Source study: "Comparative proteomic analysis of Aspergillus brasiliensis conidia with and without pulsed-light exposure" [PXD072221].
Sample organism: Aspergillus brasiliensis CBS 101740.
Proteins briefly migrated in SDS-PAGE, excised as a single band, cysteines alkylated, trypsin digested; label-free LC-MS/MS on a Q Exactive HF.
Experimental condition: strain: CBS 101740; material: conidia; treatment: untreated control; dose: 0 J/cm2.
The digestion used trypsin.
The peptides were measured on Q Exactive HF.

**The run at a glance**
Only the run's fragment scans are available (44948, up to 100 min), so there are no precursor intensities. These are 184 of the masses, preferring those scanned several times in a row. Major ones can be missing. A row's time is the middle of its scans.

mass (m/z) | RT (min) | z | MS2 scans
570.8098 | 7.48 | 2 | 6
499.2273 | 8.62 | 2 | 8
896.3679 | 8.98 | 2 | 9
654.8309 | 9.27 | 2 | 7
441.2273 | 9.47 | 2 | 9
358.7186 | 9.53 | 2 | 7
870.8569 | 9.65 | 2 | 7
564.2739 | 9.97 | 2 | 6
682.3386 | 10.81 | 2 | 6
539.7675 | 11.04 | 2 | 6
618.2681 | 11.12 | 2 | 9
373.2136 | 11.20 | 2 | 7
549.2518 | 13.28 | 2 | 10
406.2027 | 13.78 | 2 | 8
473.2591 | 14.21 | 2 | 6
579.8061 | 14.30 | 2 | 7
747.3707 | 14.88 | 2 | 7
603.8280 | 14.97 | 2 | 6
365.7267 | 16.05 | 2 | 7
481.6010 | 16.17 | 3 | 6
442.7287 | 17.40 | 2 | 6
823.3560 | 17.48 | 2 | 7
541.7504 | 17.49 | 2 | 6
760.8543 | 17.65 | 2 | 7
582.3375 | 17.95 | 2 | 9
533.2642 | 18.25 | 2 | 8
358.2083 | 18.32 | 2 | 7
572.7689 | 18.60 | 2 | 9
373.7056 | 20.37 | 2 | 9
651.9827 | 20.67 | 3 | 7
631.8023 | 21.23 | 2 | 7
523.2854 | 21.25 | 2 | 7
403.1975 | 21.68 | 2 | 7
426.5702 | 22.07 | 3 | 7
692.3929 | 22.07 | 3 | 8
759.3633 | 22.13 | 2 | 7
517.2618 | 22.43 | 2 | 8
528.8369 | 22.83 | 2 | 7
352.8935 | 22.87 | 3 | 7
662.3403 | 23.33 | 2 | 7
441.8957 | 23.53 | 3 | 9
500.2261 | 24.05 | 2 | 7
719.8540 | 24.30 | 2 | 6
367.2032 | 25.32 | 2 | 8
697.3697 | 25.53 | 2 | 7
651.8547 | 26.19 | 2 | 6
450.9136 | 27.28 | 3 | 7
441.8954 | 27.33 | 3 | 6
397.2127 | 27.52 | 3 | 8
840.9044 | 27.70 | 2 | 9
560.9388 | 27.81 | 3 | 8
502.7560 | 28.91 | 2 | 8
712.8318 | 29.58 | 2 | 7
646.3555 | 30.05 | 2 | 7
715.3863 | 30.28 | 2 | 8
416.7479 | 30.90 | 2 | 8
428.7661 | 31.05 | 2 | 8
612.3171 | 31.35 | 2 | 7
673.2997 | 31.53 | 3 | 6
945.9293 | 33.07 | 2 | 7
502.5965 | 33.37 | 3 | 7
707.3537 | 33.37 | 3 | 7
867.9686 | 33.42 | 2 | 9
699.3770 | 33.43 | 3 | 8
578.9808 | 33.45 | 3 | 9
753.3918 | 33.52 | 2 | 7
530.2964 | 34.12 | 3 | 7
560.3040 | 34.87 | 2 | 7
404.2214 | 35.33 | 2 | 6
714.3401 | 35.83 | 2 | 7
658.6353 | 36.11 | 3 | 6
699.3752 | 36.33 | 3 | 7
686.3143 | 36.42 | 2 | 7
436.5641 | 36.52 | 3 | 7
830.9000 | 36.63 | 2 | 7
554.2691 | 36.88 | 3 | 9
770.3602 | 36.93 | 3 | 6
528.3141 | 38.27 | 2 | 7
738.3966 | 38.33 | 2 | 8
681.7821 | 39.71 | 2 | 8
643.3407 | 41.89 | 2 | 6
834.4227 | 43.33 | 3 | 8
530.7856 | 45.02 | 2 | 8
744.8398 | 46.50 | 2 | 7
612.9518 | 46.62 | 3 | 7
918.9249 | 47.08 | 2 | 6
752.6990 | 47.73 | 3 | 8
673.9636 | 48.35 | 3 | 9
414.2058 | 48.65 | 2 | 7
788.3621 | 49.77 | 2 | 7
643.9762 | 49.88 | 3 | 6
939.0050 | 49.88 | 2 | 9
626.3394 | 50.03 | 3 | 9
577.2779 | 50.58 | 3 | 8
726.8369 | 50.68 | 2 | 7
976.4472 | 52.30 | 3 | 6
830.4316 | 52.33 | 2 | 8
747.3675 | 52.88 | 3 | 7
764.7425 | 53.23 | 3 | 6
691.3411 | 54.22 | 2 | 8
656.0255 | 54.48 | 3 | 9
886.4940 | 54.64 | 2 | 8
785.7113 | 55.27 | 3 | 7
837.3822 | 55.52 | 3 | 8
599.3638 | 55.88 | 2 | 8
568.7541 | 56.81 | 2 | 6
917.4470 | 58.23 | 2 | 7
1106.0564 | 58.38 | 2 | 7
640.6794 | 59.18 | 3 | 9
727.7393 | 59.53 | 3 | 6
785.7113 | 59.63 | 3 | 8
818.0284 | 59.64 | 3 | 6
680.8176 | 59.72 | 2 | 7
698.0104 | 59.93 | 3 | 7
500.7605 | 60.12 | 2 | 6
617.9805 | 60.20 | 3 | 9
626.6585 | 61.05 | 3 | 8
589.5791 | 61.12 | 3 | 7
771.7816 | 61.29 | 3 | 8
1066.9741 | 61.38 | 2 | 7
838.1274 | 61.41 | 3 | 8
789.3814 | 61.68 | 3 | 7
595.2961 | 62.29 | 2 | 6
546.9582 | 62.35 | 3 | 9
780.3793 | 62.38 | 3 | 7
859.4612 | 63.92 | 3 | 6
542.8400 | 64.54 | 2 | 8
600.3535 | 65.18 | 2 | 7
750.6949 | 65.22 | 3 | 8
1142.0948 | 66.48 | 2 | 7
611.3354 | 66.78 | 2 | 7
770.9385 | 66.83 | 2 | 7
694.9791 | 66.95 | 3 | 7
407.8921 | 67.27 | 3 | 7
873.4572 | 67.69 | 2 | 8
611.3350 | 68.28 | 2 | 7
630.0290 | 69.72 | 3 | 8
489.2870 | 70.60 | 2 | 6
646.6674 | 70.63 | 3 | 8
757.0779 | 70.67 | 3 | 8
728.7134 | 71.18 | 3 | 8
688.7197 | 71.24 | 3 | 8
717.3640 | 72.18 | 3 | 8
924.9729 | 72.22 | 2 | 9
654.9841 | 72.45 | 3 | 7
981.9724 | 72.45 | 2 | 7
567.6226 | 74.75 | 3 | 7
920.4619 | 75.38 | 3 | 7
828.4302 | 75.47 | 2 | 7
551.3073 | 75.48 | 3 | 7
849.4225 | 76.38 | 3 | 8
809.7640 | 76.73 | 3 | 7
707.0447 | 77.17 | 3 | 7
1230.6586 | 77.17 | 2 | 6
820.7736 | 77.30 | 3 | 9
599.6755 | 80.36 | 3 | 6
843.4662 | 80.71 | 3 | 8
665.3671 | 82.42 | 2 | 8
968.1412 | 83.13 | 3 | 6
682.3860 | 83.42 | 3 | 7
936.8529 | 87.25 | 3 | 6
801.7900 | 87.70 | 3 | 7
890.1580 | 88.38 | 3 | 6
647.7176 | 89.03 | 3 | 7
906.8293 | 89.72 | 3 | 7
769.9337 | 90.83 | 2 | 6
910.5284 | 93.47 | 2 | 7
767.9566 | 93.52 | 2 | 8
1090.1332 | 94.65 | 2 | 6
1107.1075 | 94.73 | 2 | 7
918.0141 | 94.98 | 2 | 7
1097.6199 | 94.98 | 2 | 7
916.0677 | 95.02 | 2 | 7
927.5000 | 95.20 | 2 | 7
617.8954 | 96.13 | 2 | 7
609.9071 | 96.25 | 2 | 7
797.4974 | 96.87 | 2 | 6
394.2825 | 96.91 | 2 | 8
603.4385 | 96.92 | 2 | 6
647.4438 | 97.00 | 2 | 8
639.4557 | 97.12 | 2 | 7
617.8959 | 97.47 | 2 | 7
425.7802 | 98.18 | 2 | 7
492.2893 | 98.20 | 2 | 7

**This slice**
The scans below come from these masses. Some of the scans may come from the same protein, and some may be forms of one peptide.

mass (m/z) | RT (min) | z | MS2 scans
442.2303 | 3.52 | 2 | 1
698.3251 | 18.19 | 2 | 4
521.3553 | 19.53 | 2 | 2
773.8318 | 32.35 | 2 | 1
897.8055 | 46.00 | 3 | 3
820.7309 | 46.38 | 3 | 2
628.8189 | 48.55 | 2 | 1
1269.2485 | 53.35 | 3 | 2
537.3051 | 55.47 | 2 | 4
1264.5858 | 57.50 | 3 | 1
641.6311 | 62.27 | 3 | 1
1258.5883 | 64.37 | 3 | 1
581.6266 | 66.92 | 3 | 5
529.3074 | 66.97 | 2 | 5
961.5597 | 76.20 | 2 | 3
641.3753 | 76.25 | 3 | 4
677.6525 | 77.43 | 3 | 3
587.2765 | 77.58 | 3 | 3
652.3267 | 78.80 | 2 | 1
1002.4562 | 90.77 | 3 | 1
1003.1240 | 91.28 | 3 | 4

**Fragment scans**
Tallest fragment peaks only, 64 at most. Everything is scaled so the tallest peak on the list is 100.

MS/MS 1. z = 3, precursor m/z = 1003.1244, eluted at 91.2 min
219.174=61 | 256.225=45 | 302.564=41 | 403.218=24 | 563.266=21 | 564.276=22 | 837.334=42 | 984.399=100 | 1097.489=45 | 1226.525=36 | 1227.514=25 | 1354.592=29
Fragment matches: y4 at 563.266; y6 +C[Carbamidomethyl]N at 837.334; y7 +F at 984.399; y8 +I at 1097.489; y9 +E at 1226.525; y11 +GA at 1354.592; b4 at 403.218
Best match: STTLVNYLSDAWNWGAEIFC[Carbamidomethyl]NC[Carbamidomethyl]EVR via the M+2 peak
P(correct): 0.75
Other candidates: STTLVNYLSDAWN[Deamidated]WGAEIFC[Carbamidomethyl]NC[Carbamidomethyl]EVR via the M+1 peak (confidence 0.05); STTLVN[Deamidated]YLSDAWNWGAEIFC[Carbamidomethyl]NC[Carbamidomethyl]EVR via the M+1 peak (confidence 0.05)
Protein: Cholesterol oxidase (ASPBRDRAFT_204420, A0A1L9URA2)

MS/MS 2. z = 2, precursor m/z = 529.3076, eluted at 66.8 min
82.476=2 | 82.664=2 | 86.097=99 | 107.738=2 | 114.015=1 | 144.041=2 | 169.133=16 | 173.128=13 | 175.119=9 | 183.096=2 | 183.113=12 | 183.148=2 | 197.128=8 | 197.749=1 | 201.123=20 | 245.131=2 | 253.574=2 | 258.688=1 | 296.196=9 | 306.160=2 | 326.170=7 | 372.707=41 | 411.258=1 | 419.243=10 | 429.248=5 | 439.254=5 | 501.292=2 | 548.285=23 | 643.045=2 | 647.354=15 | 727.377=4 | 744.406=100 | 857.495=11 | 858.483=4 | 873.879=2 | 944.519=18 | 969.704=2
Fragment matches: y1 +R at 175.119; y2 +M at 306.160; y3 +L at 419.243; y4 +E at 548.285; y5 +V at 647.354; y6 +P at 744.406; y6^2 at 372.707; y7 +L at 857.495; y7^2 at 429.248; y8 +S at 944.519; b2 +IS at 201.123; b4 +LP at 411.258; y6-NH3 at 727.377; b2-H2O at 183.113; b3-H2O at 296.196; a2 at 173.128; PV-CO internal at 169.133; PV internal at 197.128; LM internal at 245.131; PVE internal at 326.170; LPVE internal at 439.254; immonium L/I at 86.097
Best match: ISLPVELMR
P(correct): 0.99
Protein: Cholesterol oxidase (ASPBRDRAFT_204420, A0A1L9URA2)

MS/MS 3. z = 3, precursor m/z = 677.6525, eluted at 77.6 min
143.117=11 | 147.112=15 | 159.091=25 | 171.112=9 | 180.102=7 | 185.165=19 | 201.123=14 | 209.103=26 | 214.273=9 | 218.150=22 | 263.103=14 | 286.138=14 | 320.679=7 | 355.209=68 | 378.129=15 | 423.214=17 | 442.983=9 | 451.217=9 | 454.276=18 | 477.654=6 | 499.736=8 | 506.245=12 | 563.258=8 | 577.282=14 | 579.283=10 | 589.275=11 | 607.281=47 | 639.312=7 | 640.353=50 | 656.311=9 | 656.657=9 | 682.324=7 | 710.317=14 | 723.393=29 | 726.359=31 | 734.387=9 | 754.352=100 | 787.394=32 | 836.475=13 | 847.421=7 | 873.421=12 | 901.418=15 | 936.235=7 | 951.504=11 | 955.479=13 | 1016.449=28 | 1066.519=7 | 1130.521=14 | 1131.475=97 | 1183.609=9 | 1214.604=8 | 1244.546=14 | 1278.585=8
Fragment matches: y1 +K at 147.112; y2 +A at 218.150; y3 +H at 355.209; y4 +V at 454.276; y5 +W at 640.353; y5^2 at 320.679; y6 +M[Oxidation] at 787.394; y9 +DDL at 1130.521; y10^2 +F at 639.312; b4 at 506.245; b5 +T at 607.281; b6 +F at 754.352; b7 +F at 901.418; b7^2 at 451.217; b8 +D at 1016.449; b9 +D at 1131.475; b10 +L at 1244.546; y2-NH3 at 201.123; y6-CH4SO at 723.393; y7-CH4SO at 836.475; y8-CH4SO at 951.504; y8-NH3^2 at 499.736; b5-H2O at 589.275; a6 at 726.359; a7 at 873.421; HA internal at 209.103; FD internal at 263.103; FDD internal at 378.129; WVH internal at 423.214; immonium W at 159.091
Best match: DRFSTFFDDLM[Oxidation]WVHAK
P(correct): 0.99
Protein: Cholesterol oxidase (ASPBRDRAFT_204420, A0A1L9URA2)

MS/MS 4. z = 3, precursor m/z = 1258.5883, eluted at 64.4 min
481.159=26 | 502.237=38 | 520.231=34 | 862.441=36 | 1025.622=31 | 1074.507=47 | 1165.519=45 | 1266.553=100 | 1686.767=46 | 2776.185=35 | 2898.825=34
Fragment matches: y5 at 520.231; y9 at 862.441; y12 +GMD at 1165.519; y13 +T at 1266.553; b9 at 1074.507; b16 at 1686.767
Best match: VPQTTRFEDGPNSTGVYMQASQLTGMDATGINDGSK
P(correct): 0.60
Protein: Cholesterol oxidase (ASPBRDRAFT_204420, A0A1L9URA2), if the peptide is right

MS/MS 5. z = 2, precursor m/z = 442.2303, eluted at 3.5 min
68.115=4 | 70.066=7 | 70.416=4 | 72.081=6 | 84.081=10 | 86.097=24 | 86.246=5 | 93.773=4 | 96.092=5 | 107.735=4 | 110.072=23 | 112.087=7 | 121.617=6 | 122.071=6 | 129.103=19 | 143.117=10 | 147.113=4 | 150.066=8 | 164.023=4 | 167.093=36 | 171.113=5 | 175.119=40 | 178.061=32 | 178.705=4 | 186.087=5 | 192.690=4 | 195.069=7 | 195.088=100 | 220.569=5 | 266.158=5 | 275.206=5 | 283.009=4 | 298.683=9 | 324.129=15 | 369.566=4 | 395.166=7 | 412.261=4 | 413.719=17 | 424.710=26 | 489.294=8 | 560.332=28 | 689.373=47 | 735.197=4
Fragment matches: y1 +R at 175.119; y3 +WK at 489.294; y4 +A at 560.332; y5 +E at 689.373; y6^2 +H at 413.719; b2 +GH at 195.088; b3 +E at 324.129; b4 +A at 395.166; a2 at 167.093; immonium K-NH3 at 84.081; immonium H at 110.072; immonium R-NH3 at 112.087
Best match: GHEAWKR
P(correct): 0.98
Protein: Cholesterol oxidase (ASPBRDRAFT_204420, A0A1L9URA2)

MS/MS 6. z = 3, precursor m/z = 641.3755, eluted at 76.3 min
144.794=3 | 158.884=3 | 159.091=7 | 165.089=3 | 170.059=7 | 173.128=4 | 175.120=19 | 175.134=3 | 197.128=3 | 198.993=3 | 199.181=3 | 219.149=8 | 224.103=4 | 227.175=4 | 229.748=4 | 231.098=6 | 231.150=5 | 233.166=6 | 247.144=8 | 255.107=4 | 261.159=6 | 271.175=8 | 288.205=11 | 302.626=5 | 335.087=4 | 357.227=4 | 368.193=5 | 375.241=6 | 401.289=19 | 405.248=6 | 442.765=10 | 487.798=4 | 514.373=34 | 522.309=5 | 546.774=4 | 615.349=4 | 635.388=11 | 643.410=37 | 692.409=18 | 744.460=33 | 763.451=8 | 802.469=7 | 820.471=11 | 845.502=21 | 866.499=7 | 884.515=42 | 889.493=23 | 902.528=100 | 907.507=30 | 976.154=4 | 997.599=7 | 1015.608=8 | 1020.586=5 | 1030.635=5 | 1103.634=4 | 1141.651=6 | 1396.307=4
Fragment matches: y1 +R at 175.120; y2 +L at 288.205; y3 +L at 401.289; y4 +I at 514.373; y5 +E at 643.410; y6 +T at 744.460; y7 +T at 845.502; y8 +G at 902.528; y9 +I at 1015.608; b3 +KFV at 375.241; b4 +F at 522.309; b5 +L at 635.388; b6 +G at 692.409; b7 +A at 763.451; b8 +G at 820.471; b9 +S at 907.507; b10 +I at 1020.586; y2-NH3 at 271.175; y8-H2O at 884.515; y8-H2O^2 at 442.765; y9-H2O at 997.599; y11-H2O at 1141.651; b3-H2O at 357.227; b8-H2O at 802.469; b9-H2O at 889.493; IL-CO internal at 199.181; FV-CO internal at 219.149; IL internal at 227.175; TE internal at 231.098; FL-CO internal at 233.166; FV internal at 247.144; FL internal at 261.159
Best match: KFVFLGAGSIGTTEILLR
P(correct): 0.99
Protein: Cholesterol oxidase (ASPBRDRAFT_204420, A0A1L9URA2)

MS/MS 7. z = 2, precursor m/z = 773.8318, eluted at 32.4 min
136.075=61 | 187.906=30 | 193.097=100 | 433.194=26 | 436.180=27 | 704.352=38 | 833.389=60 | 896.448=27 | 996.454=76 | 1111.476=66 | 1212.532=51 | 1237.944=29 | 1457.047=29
Fragment matches: y6 at 704.352; y7 +E at 833.389; y8 +Y at 996.454; y9 +D at 1111.476; y10 +T at 1212.532; b4 at 436.180; a2 at 193.097; immonium Y at 136.075
Best match: GYNTDYEANC[Carbamidomethyl]IAR
P(correct): 0.90
Protein: Cholesterol oxidase (ASPBRDRAFT_204420, A0A1L9URA2)

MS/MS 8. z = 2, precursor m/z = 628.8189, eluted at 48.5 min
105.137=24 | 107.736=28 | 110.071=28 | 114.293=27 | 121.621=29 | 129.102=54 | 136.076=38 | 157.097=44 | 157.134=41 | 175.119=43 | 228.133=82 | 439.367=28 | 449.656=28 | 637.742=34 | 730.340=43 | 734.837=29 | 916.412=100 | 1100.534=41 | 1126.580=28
Fragment matches: y1 +R at 175.119; y8 at 916.412; y10 +AL at 1100.534; b2 +GV at 157.097; b3 +A at 228.133; a2 at 129.102; immonium Y at 136.076
Best match: GVALADSASFYR
P(correct): 0.90
Protein: Uncharacterized protein (ASPBRDRAFT_37619, A0A1L9V373)

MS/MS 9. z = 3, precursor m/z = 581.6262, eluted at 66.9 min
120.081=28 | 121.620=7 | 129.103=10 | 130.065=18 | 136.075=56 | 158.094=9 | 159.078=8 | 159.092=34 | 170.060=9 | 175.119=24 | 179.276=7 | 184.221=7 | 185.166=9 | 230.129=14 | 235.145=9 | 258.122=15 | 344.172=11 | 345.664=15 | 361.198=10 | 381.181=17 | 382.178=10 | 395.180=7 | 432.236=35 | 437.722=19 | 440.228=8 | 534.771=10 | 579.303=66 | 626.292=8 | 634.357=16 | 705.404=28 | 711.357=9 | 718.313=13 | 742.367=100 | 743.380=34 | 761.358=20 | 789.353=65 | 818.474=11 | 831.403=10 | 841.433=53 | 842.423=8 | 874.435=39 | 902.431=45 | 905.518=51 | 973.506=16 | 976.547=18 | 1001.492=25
Fragment matches: y1 +R at 175.119; y2 +W at 361.198; y3 +A at 432.236; y4 +F at 579.303; y5 +Y at 742.367; y6 +V at 841.433; b4 at 440.228; b6 +EG at 626.292; b7 +Y at 789.353; b7^2 at 395.180; b8 +I at 902.431; y1-NH3 at 158.094; y2-NH3 at 344.172; a7 at 761.358; a8 at 874.435; AW-CO internal at 230.129; AW internal at 258.122; YFA internal at 382.178; PDREGY internal at 718.313; immonium F at 120.081; immonium Y at 136.075; immonium W at 159.092
Best match: APDREGYIVYFAWR
P(correct): 0.99
Protein: Cholesterol oxidase (ASPBRDRAFT_204420, A0A1L9URA2)

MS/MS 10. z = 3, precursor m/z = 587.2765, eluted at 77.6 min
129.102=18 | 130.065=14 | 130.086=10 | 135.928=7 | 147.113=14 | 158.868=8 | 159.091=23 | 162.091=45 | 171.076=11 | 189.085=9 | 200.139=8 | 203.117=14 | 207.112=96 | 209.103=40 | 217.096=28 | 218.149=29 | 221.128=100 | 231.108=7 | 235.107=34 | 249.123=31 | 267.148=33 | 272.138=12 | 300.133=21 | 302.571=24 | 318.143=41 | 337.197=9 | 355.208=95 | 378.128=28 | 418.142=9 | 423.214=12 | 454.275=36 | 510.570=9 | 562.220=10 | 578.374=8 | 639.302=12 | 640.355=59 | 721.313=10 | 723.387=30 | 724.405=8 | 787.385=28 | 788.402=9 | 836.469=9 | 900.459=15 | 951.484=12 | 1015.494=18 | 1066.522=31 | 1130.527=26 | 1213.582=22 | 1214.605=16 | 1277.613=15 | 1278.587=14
Against scan 3, the neutral mass is about 271.13 Da lighter. The peaks in common include that scan's y1, y2, y3, y4, y5, y6, y9 and y10^2.
Fragment matches: y1 +K at 147.113; y2 +A at 218.149; y3 +H at 355.208; y4 +V at 454.275; y5 +W at 640.355; y6 +M[Oxidation] at 787.385; y8 +DL at 1015.494; y9 +D at 1130.527; y10^2 +F at 639.302; b2 +FS at 235.107; y1-H2O at 129.102; y1-NH3 at 130.086; y2-H2O at 200.139; y3-H2O at 337.197; y6-CH4SO at 723.387; y9-CH4SO at 1066.522; b2-H2O at 217.096; b3-H2O at 318.143; a2 at 207.112; ST-H2O internal at 171.076; ST internal at 189.085; HA internal at 209.103; TF-CO internal at 221.128; TF internal at 249.123; FDD internal at 378.128; WVH internal at 423.214; immonium W at 159.091
Best match: FSTFFDDLM[Oxidation]WVHAK
P(correct): 0.99
Protein: Cholesterol oxidase (ASPBRDRAFT_204420, A0A1L9URA2)

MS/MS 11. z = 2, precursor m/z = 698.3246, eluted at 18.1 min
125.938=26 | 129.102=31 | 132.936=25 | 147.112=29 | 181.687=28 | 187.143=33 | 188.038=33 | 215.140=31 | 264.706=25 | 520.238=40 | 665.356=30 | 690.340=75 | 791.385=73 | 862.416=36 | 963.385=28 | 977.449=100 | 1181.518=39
Fragment matches: y1 +K at 147.112; y5 at 520.238; y7 +GI at 690.340; y8 +T at 791.385; y9 +A at 862.416; y10 +D at 977.449; y12 +GM[Oxidation] at 1181.518; b2 +LT at 215.140; y1-H2O at 129.102; a2 at 187.143
Best match: LTGM[Oxidation]DATGINDGSK
P(correct): 0.99
Protein: Cholesterol oxidase (ASPBRDRAFT_204420, A0A1L9URA2)

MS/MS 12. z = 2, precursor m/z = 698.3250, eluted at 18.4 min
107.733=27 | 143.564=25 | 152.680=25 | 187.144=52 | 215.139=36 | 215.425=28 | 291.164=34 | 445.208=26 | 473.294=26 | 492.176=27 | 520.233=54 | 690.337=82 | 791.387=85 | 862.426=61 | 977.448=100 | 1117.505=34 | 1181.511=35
Same precursor as scan 11 and at about the same time. Shared peaks include scan 11's b2, y5, y7, y8, y9, y10 and y12.
Fragment matches: y3 +GSK at 291.164; y5 +ND at 520.233; y7 +GI at 690.337; y8 +T at 791.387; y9 +A at 862.426; y10 +D at 977.448; y12 +GM[Oxidation] at 1181.511; b2 +LT at 215.139; y12-CH4SO at 1117.505; a2 at 187.144
Best match: LTGM[Oxidation]DATGINDGSK
P(correct): 0.99
Protein: Cholesterol oxidase (ASPBRDRAFT_204420, A0A1L9URA2)

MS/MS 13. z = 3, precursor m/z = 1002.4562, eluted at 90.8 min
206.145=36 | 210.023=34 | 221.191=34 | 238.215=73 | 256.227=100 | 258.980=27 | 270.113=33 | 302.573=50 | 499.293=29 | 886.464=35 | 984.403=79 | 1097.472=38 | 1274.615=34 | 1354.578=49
Fragment matches: y7 at 984.403; y8 +I at 1097.472; y11 +GAE at 1354.578
Best match: STTLVNYLSDAWNWGAEIFC[Carbamidomethyl]NC[Carbamidomethyl]EVR
P(correct): 0.60
Protein: Cholesterol oxidase (ASPBRDRAFT_204420, A0A1L9URA2), if the peptide is right

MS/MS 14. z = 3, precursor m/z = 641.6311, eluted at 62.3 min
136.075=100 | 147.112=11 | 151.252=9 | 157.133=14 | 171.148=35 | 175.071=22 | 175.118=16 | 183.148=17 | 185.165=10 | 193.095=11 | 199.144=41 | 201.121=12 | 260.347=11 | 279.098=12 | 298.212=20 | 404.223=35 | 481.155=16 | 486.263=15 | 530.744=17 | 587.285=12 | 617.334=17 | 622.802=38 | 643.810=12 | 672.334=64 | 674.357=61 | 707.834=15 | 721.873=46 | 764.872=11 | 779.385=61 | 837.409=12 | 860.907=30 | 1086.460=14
Fragment matches: none
Best match: no confident match

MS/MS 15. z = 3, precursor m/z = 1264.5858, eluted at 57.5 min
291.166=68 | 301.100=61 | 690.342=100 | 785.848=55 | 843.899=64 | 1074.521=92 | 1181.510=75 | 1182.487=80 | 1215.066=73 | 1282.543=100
Fragment matches: y3 +GSK at 291.166; y7 at 690.342; y12 at 1181.510; b9 at 1074.521; b16^2 at 843.899
Best match: VPQTTRFEDGPNSTGVYMQASQLTGM[Oxidation]DATGINDGSK via the M+2 peak
P(correct): 0.55
Protein: Cholesterol oxidase (ASPBRDRAFT_204420, A0A1L9URA2), if the peptide is right

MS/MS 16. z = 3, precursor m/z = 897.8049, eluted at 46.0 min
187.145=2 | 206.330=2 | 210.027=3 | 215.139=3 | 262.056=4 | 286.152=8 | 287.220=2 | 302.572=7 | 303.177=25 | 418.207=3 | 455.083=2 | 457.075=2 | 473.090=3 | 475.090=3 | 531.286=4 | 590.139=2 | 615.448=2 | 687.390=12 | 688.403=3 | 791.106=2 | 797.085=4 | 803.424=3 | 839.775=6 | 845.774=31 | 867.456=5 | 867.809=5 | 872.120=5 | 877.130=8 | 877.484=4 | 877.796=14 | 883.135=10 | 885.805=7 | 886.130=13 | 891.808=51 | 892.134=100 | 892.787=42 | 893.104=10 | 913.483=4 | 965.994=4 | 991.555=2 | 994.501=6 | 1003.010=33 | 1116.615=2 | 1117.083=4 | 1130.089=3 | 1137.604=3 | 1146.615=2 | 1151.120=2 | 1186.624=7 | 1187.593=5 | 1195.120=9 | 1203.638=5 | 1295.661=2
Fragment matches: y2 +QR at 303.177; y3 +D at 418.207; y5 +LR at 687.390; y16^2 at 913.483; y21^2 at 1203.638; y22^3 +E at 845.774; b2 +RE at 286.152; b18^2 at 1003.010; b20^2 +LR at 1137.604; b21^2 +D at 1195.120; b18-NH3^2 at 994.501; precursor-H2O^3 at 891.808; precursor-NH3^3 at 892.134; IT-CO internal at 187.145; IT internal at 215.139
Best match: REPTPERPVGPC[Carbamidomethyl]ITSVLDLRDQR
P(correct): 0.60
Protein: Cholesterol oxidase (ASPBRDRAFT_204420, A0A1L9URA2), if the peptide is right

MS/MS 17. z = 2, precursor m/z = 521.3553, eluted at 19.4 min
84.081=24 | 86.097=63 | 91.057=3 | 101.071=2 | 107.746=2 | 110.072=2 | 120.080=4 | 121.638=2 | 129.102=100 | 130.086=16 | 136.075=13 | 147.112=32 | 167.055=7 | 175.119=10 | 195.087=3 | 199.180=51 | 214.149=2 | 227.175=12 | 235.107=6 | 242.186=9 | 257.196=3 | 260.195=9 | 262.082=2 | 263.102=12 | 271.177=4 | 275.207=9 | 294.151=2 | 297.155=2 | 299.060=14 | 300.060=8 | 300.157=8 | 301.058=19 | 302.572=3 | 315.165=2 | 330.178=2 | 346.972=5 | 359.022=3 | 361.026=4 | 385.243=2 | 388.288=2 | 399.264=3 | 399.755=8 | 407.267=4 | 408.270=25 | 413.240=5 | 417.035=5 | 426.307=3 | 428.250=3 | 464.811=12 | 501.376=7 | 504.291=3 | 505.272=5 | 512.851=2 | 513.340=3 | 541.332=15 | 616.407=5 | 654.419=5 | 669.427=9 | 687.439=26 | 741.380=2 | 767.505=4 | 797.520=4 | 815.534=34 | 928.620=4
Fragment matches: y1 +K at 147.112; y2 +K at 275.207; y3 +L at 388.288; y4 +L at 501.376; y5 +D at 616.407; y6 +A at 687.439; y7 +K at 815.534; y7^2 at 408.270; y8 +L at 928.620; y8^2 at 464.811; b2 +LL at 227.175; b4 +KA at 426.307; b5 +D at 541.332; b6 +L at 654.419; b7 +L at 767.505; y1-H2O at 129.102; y1-NH3 at 130.086; y2-H2O at 257.196; y6-H2O at 669.427; y7-H2O at 797.520; y7-H2O^2 at 399.264; y7-NH3^2 at 399.755; a2 at 199.180; a5 at 513.340; LK internal at 242.186; ADL internal at 300.157; KAD internal at 315.165; ADLL internal at 413.240; LKAD internal at 428.250; immonium K-NH3 at 84.081; immonium L/I at 86.097
Best match: LLKADLLKK
P(correct): 0.99
Protein: Cholesterol oxidase (ASPBRDRAFT_204420, A0A1L9URA2)

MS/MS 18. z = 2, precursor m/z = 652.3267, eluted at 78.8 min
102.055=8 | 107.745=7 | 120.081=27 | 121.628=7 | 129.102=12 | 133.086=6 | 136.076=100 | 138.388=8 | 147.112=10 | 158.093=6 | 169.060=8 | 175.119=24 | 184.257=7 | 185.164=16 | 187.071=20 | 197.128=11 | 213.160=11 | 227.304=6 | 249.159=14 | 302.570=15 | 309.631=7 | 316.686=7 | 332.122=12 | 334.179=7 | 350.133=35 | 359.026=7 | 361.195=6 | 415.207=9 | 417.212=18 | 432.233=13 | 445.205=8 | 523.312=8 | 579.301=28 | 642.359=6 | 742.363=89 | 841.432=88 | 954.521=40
Against scan 9, this peptide measures about 439.22 Da lighter. Recurring here: that scan's y1, y2, y3, y4, y5 and y6. Moved by the same mass: that scan's b6 to 187.071 (b2 here), b7 to 350.133 (b3 here).
Fragment matches: y1 +R at 175.119; y2 +W at 361.195; y3 +A at 432.233; y4 +F at 579.301; y5 +Y at 742.363; y6 +V at 841.432; y7 +I at 954.521; b2 +EG at 187.071; b3 +Y at 350.133; y1-NH3 at 158.093; y3-NH3 at 415.207; b2-H2O at 169.060; b3-H2O at 332.122; b4-H2O at 445.205; a1 at 102.055; IV-CO internal at 185.164; IV internal at 213.160; immonium F at 120.081; immonium Y at 136.076
Best match: EGYIVYFAWR
P(correct): 0.99
Protein: Cholesterol oxidase (ASPBRDRAFT_204420, A0A1L9URA2)

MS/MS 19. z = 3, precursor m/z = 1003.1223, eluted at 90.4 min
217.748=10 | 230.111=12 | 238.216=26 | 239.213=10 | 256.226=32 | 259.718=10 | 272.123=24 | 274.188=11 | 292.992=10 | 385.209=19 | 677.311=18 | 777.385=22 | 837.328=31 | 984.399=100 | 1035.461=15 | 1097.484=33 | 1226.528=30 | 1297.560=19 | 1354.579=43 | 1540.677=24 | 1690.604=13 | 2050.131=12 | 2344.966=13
Fragment matches: y2 +VR at 274.188; y5 +NC[Carbamidomethyl]E at 677.311; y6 +C[Carbamidomethyl] at 837.328; y7 +F at 984.399; y8 +I at 1097.484; y9 +E at 1226.528; y10 +A at 1297.560; y11 +G at 1354.579; y12 +W at 1540.677; b3-H2O at 272.123; b4-H2O at 385.209
Best match: STTLVNYLSDAWNWGAEIFC[Carbamidomethyl]NC[Carbamidomethyl]EVR via the M+2 peak
P(correct): 0.45
Other candidates: STTLVN[Deamidated]YLSDAWNWGAEIFC[Carbamidomethyl]NC[Carbamidomethyl]EVR via the M+1 peak (confidence 0.25); STTLVNYLSDAWN[Deamidated]WGAEIFC[Carbamidomethyl]NC[Carbamidomethyl]EVR via the M+1 peak (confidence 0.20)
Protein: Cholesterol oxidase (ASPBRDRAFT_204420, A0A1L9URA2)

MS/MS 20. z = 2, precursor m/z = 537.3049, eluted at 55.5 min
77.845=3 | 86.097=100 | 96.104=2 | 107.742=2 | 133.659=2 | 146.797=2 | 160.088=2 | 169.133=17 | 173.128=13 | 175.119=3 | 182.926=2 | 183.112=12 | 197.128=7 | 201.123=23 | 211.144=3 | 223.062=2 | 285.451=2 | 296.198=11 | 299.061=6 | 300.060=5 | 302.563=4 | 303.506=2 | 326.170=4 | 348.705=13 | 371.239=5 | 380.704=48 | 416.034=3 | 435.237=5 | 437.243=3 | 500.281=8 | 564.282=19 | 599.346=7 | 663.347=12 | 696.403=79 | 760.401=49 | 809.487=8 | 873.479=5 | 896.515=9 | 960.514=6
Compared with scan 2, the neutral mass is about 15.99 Da heavier. Recurring here: scan 2's b2 and y1. Shifted by that mass, divided by the ion's charge: that scan's y3 to 435.237, y4 to 564.282, y5 to 663.347, y6 to 760.401, y6^2 to 380.704.
Fragment matches: y1 +R at 175.119; y3 +LM[Oxidation] at 435.237; y4 +E at 564.282; y5 +V at 663.347; y6 +P at 760.401; y6^2 at 380.704; y7 +L at 873.479; y7^2 at 437.243; y8 +S at 960.514; b2 +IS at 201.123; y3-CH4SO at 371.239; y4-CH4SO at 500.281; y5-CH4SO at 599.346; y6-CH4SO at 696.403; y6-CH4SO^2 at 348.705; y7-CH4SO at 809.487; y8-CH4SO at 896.515; b2-H2O at 183.112; b3-H2O at 296.198; a2 at 173.128; PV-CO internal at 169.133; PV internal at 197.128; LP internal at 211.144; PVE internal at 326.170; immonium L/I at 86.097
Best match: ISLPVELM[Oxidation]R
P(correct): 0.99
Protein: Cholesterol oxidase (ASPBRDRAFT_204420, A0A1L9URA2)

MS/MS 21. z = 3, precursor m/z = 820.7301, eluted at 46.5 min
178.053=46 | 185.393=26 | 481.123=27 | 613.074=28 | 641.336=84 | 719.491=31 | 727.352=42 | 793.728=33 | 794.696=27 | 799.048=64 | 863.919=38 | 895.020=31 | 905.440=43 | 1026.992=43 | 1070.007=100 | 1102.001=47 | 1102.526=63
Fragment matches: y10^2 at 641.336; y12^2 +GD at 727.352; y14^2 +SW at 863.919; y18^2 at 1102.001
Best match: KQSELM[Oxidation]SWGDNFYRVPQTTR via the M+1 peak
P(correct): 0.60
Protein: Cholesterol oxidase (ASPBRDRAFT_204420, A0A1L9URA2), if the peptide is right

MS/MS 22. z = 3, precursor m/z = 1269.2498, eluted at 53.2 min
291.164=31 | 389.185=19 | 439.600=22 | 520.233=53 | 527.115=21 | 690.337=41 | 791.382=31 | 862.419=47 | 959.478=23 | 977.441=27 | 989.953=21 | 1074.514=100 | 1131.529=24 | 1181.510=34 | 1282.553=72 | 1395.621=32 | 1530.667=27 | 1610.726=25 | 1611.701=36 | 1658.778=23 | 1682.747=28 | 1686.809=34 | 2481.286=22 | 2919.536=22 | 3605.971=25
Compared with scan 12, this peptide measures about 2410.09 Da heavier. The peaks in common include scan 12's y3, y5, y7, y8, y9, y10 and y12.
Fragment matches: y3 +GSK at 291.164; y5 +ND at 520.233; y7 +GI at 690.337; y8 +T at 791.382; y9 +A at 862.419; y10 +D at 977.441; y12 +GM[Oxidation] at 1181.510; y13 +T at 1282.553; y14 +L at 1395.621; y16 +SQ at 1610.726; b8 at 959.478; b9 +D at 1074.514; b10 +G at 1131.529; b16 at 1686.809; b18-H2O^2 at 989.953
Best match: VPQTTRFEDGPNSTGVYM[Oxidation]QASQLTGM[Oxidation]DATGINDGSK
P(correct): 0.90
Protein: Cholesterol oxidase (ASPBRDRAFT_204420, A0A1L9URA2)

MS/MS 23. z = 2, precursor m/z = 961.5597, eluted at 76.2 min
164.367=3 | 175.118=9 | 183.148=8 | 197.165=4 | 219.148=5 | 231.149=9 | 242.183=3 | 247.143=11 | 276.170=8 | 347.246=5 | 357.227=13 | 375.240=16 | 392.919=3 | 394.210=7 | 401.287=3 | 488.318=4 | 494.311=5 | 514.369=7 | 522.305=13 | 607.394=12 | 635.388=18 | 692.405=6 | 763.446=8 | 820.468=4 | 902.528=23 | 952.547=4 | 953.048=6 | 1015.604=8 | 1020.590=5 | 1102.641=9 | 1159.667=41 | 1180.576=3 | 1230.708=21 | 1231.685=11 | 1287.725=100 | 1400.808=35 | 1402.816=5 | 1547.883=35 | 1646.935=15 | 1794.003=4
The same neutral mass as scan 6, at another charge and at about the same time. Shared peaks include that scan's b7, b8, b10, y1, y3, y4, y8 and y9.
Fragment matches: y1 +R at 175.118; y3 +LL at 401.287; y4 +I at 514.369; y8 at 902.528; y9 +I at 1015.604; y10 +S at 1102.641; y11 +G at 1159.667; y12 +A at 1230.708; y13 +G at 1287.725; y14 +L at 1400.808; y15 +F at 1547.883; y16 +V at 1646.935; y17 +F at 1794.003; b2 +KF at 276.170; b3 +V at 375.240; b4 +F at 522.305; b5 +L at 635.388; b6 +G at 692.405; b7 +A at 763.446; b8 +G at 820.468; b10 +SI at 1020.590; b3-H2O at 357.227; a3 at 347.246; a4 at 494.311; a5 at 607.394; precursor-H2O^2 at 952.547; precursor-NH3^2 at 953.048; FV-CO internal at 219.148; FV internal at 247.143; FVF internal at 394.210
Best match: KFVFLGAGSIGTTEILLR
P(correct): 0.99
Protein: Cholesterol oxidase (ASPBRDRAFT_204420, A0A1L9URA2)

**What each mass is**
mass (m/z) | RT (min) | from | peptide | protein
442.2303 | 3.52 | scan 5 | GHEAWKR | Cholesterol oxidase (A0A1L9URA2)
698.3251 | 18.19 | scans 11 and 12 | LTGM[Oxidation]DATGINDGSK | Cholesterol oxidase (A0A1L9URA2)
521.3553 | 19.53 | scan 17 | LLKADLLKK | Cholesterol oxidase (A0A1L9URA2)
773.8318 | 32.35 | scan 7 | GYNTDYEANC[Carbamidomethyl]IAR | Cholesterol oxidase (A0A1L9URA2)
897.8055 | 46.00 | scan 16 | REPTPERPVGPC[Carbamidomethyl]ITSVLDLRDQR (uncertain) | Cholesterol oxidase (A0A1L9URA2), if the peptide is right
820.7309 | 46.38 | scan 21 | KQSELM[Oxidation]SWGDNFYRVPQTTR via the M+1 peak (uncertain) | Cholesterol oxidase (A0A1L9URA2), if the peptide is right
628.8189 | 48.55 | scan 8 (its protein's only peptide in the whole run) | GVALADSASFYR | Uncharacterized protein (A0A1L9V373) (rests on one peptide)
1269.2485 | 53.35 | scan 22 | VPQTTRFEDGPNSTGVYM[Oxidation]QASQLTGM[Oxidation]DATGINDGSK | Cholesterol oxidase (A0A1L9URA2)
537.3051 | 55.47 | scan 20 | ISLPVELM[Oxidation]R | Cholesterol oxidase (A0A1L9URA2)
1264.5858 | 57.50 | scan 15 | VPQTTRFEDGPNSTGVYMQASQLTGM[Oxidation]DATGINDGSK via the M+2 peak (uncertain) | Cholesterol oxidase (A0A1L9URA2), if the peptide is right
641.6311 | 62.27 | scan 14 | unknown | -
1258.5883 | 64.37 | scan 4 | VPQTTRFEDGPNSTGVYMQASQLTGMDATGINDGSK (uncertain) | Cholesterol oxidase (A0A1L9URA2), if the peptide is right
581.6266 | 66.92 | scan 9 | APDREGYIVYFAWR | Cholesterol oxidase (A0A1L9URA2)
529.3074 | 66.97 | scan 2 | ISLPVELMR | Cholesterol oxidase (A0A1L9URA2)
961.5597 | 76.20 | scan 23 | KFVFLGAGSIGTTEILLR | Cholesterol oxidase (A0A1L9URA2)
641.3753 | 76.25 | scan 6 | KFVFLGAGSIGTTEILLR | Cholesterol oxidase (A0A1L9URA2)
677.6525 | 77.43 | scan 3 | DRFSTFFDDLM[Oxidation]WVHAK | Cholesterol oxidase (A0A1L9URA2)
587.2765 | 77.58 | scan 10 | FSTFFDDLM[Oxidation]WVHAK | Cholesterol oxidase (A0A1L9URA2)
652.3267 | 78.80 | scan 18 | EGYIVYFAWR | Cholesterol oxidase (A0A1L9URA2)
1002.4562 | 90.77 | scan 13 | STTLVNYLSDAWNWGAEIFC[Carbamidomethyl]NC[Carbamidomethyl]EVR (uncertain) | Cholesterol oxidase (A0A1L9URA2), if the peptide is right
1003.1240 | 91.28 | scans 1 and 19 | STTLVNYLSDAWNWGAEIFC[Carbamidomethyl]NC[Carbamidomethyl]EVR via the M+2 peak (uncertain) | Cholesterol oxidase (A0A1L9URA2)

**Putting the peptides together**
- Scans 1, 2, 3, 5, 6, 7, 9, 10, 11, 12, 17, 18, 19, 20, 22 and 23: 12 peptides of Cholesterol oxidase (ASPBRDRAFT_204420, A0A1L9URA2). These scans cover residues 106-114, 241-247, 268-276, 290-350, 355-368, 373-406 and 432-444 of its 1305 residues. Scans 4, 13, 15, 16 and 21 may belong here too.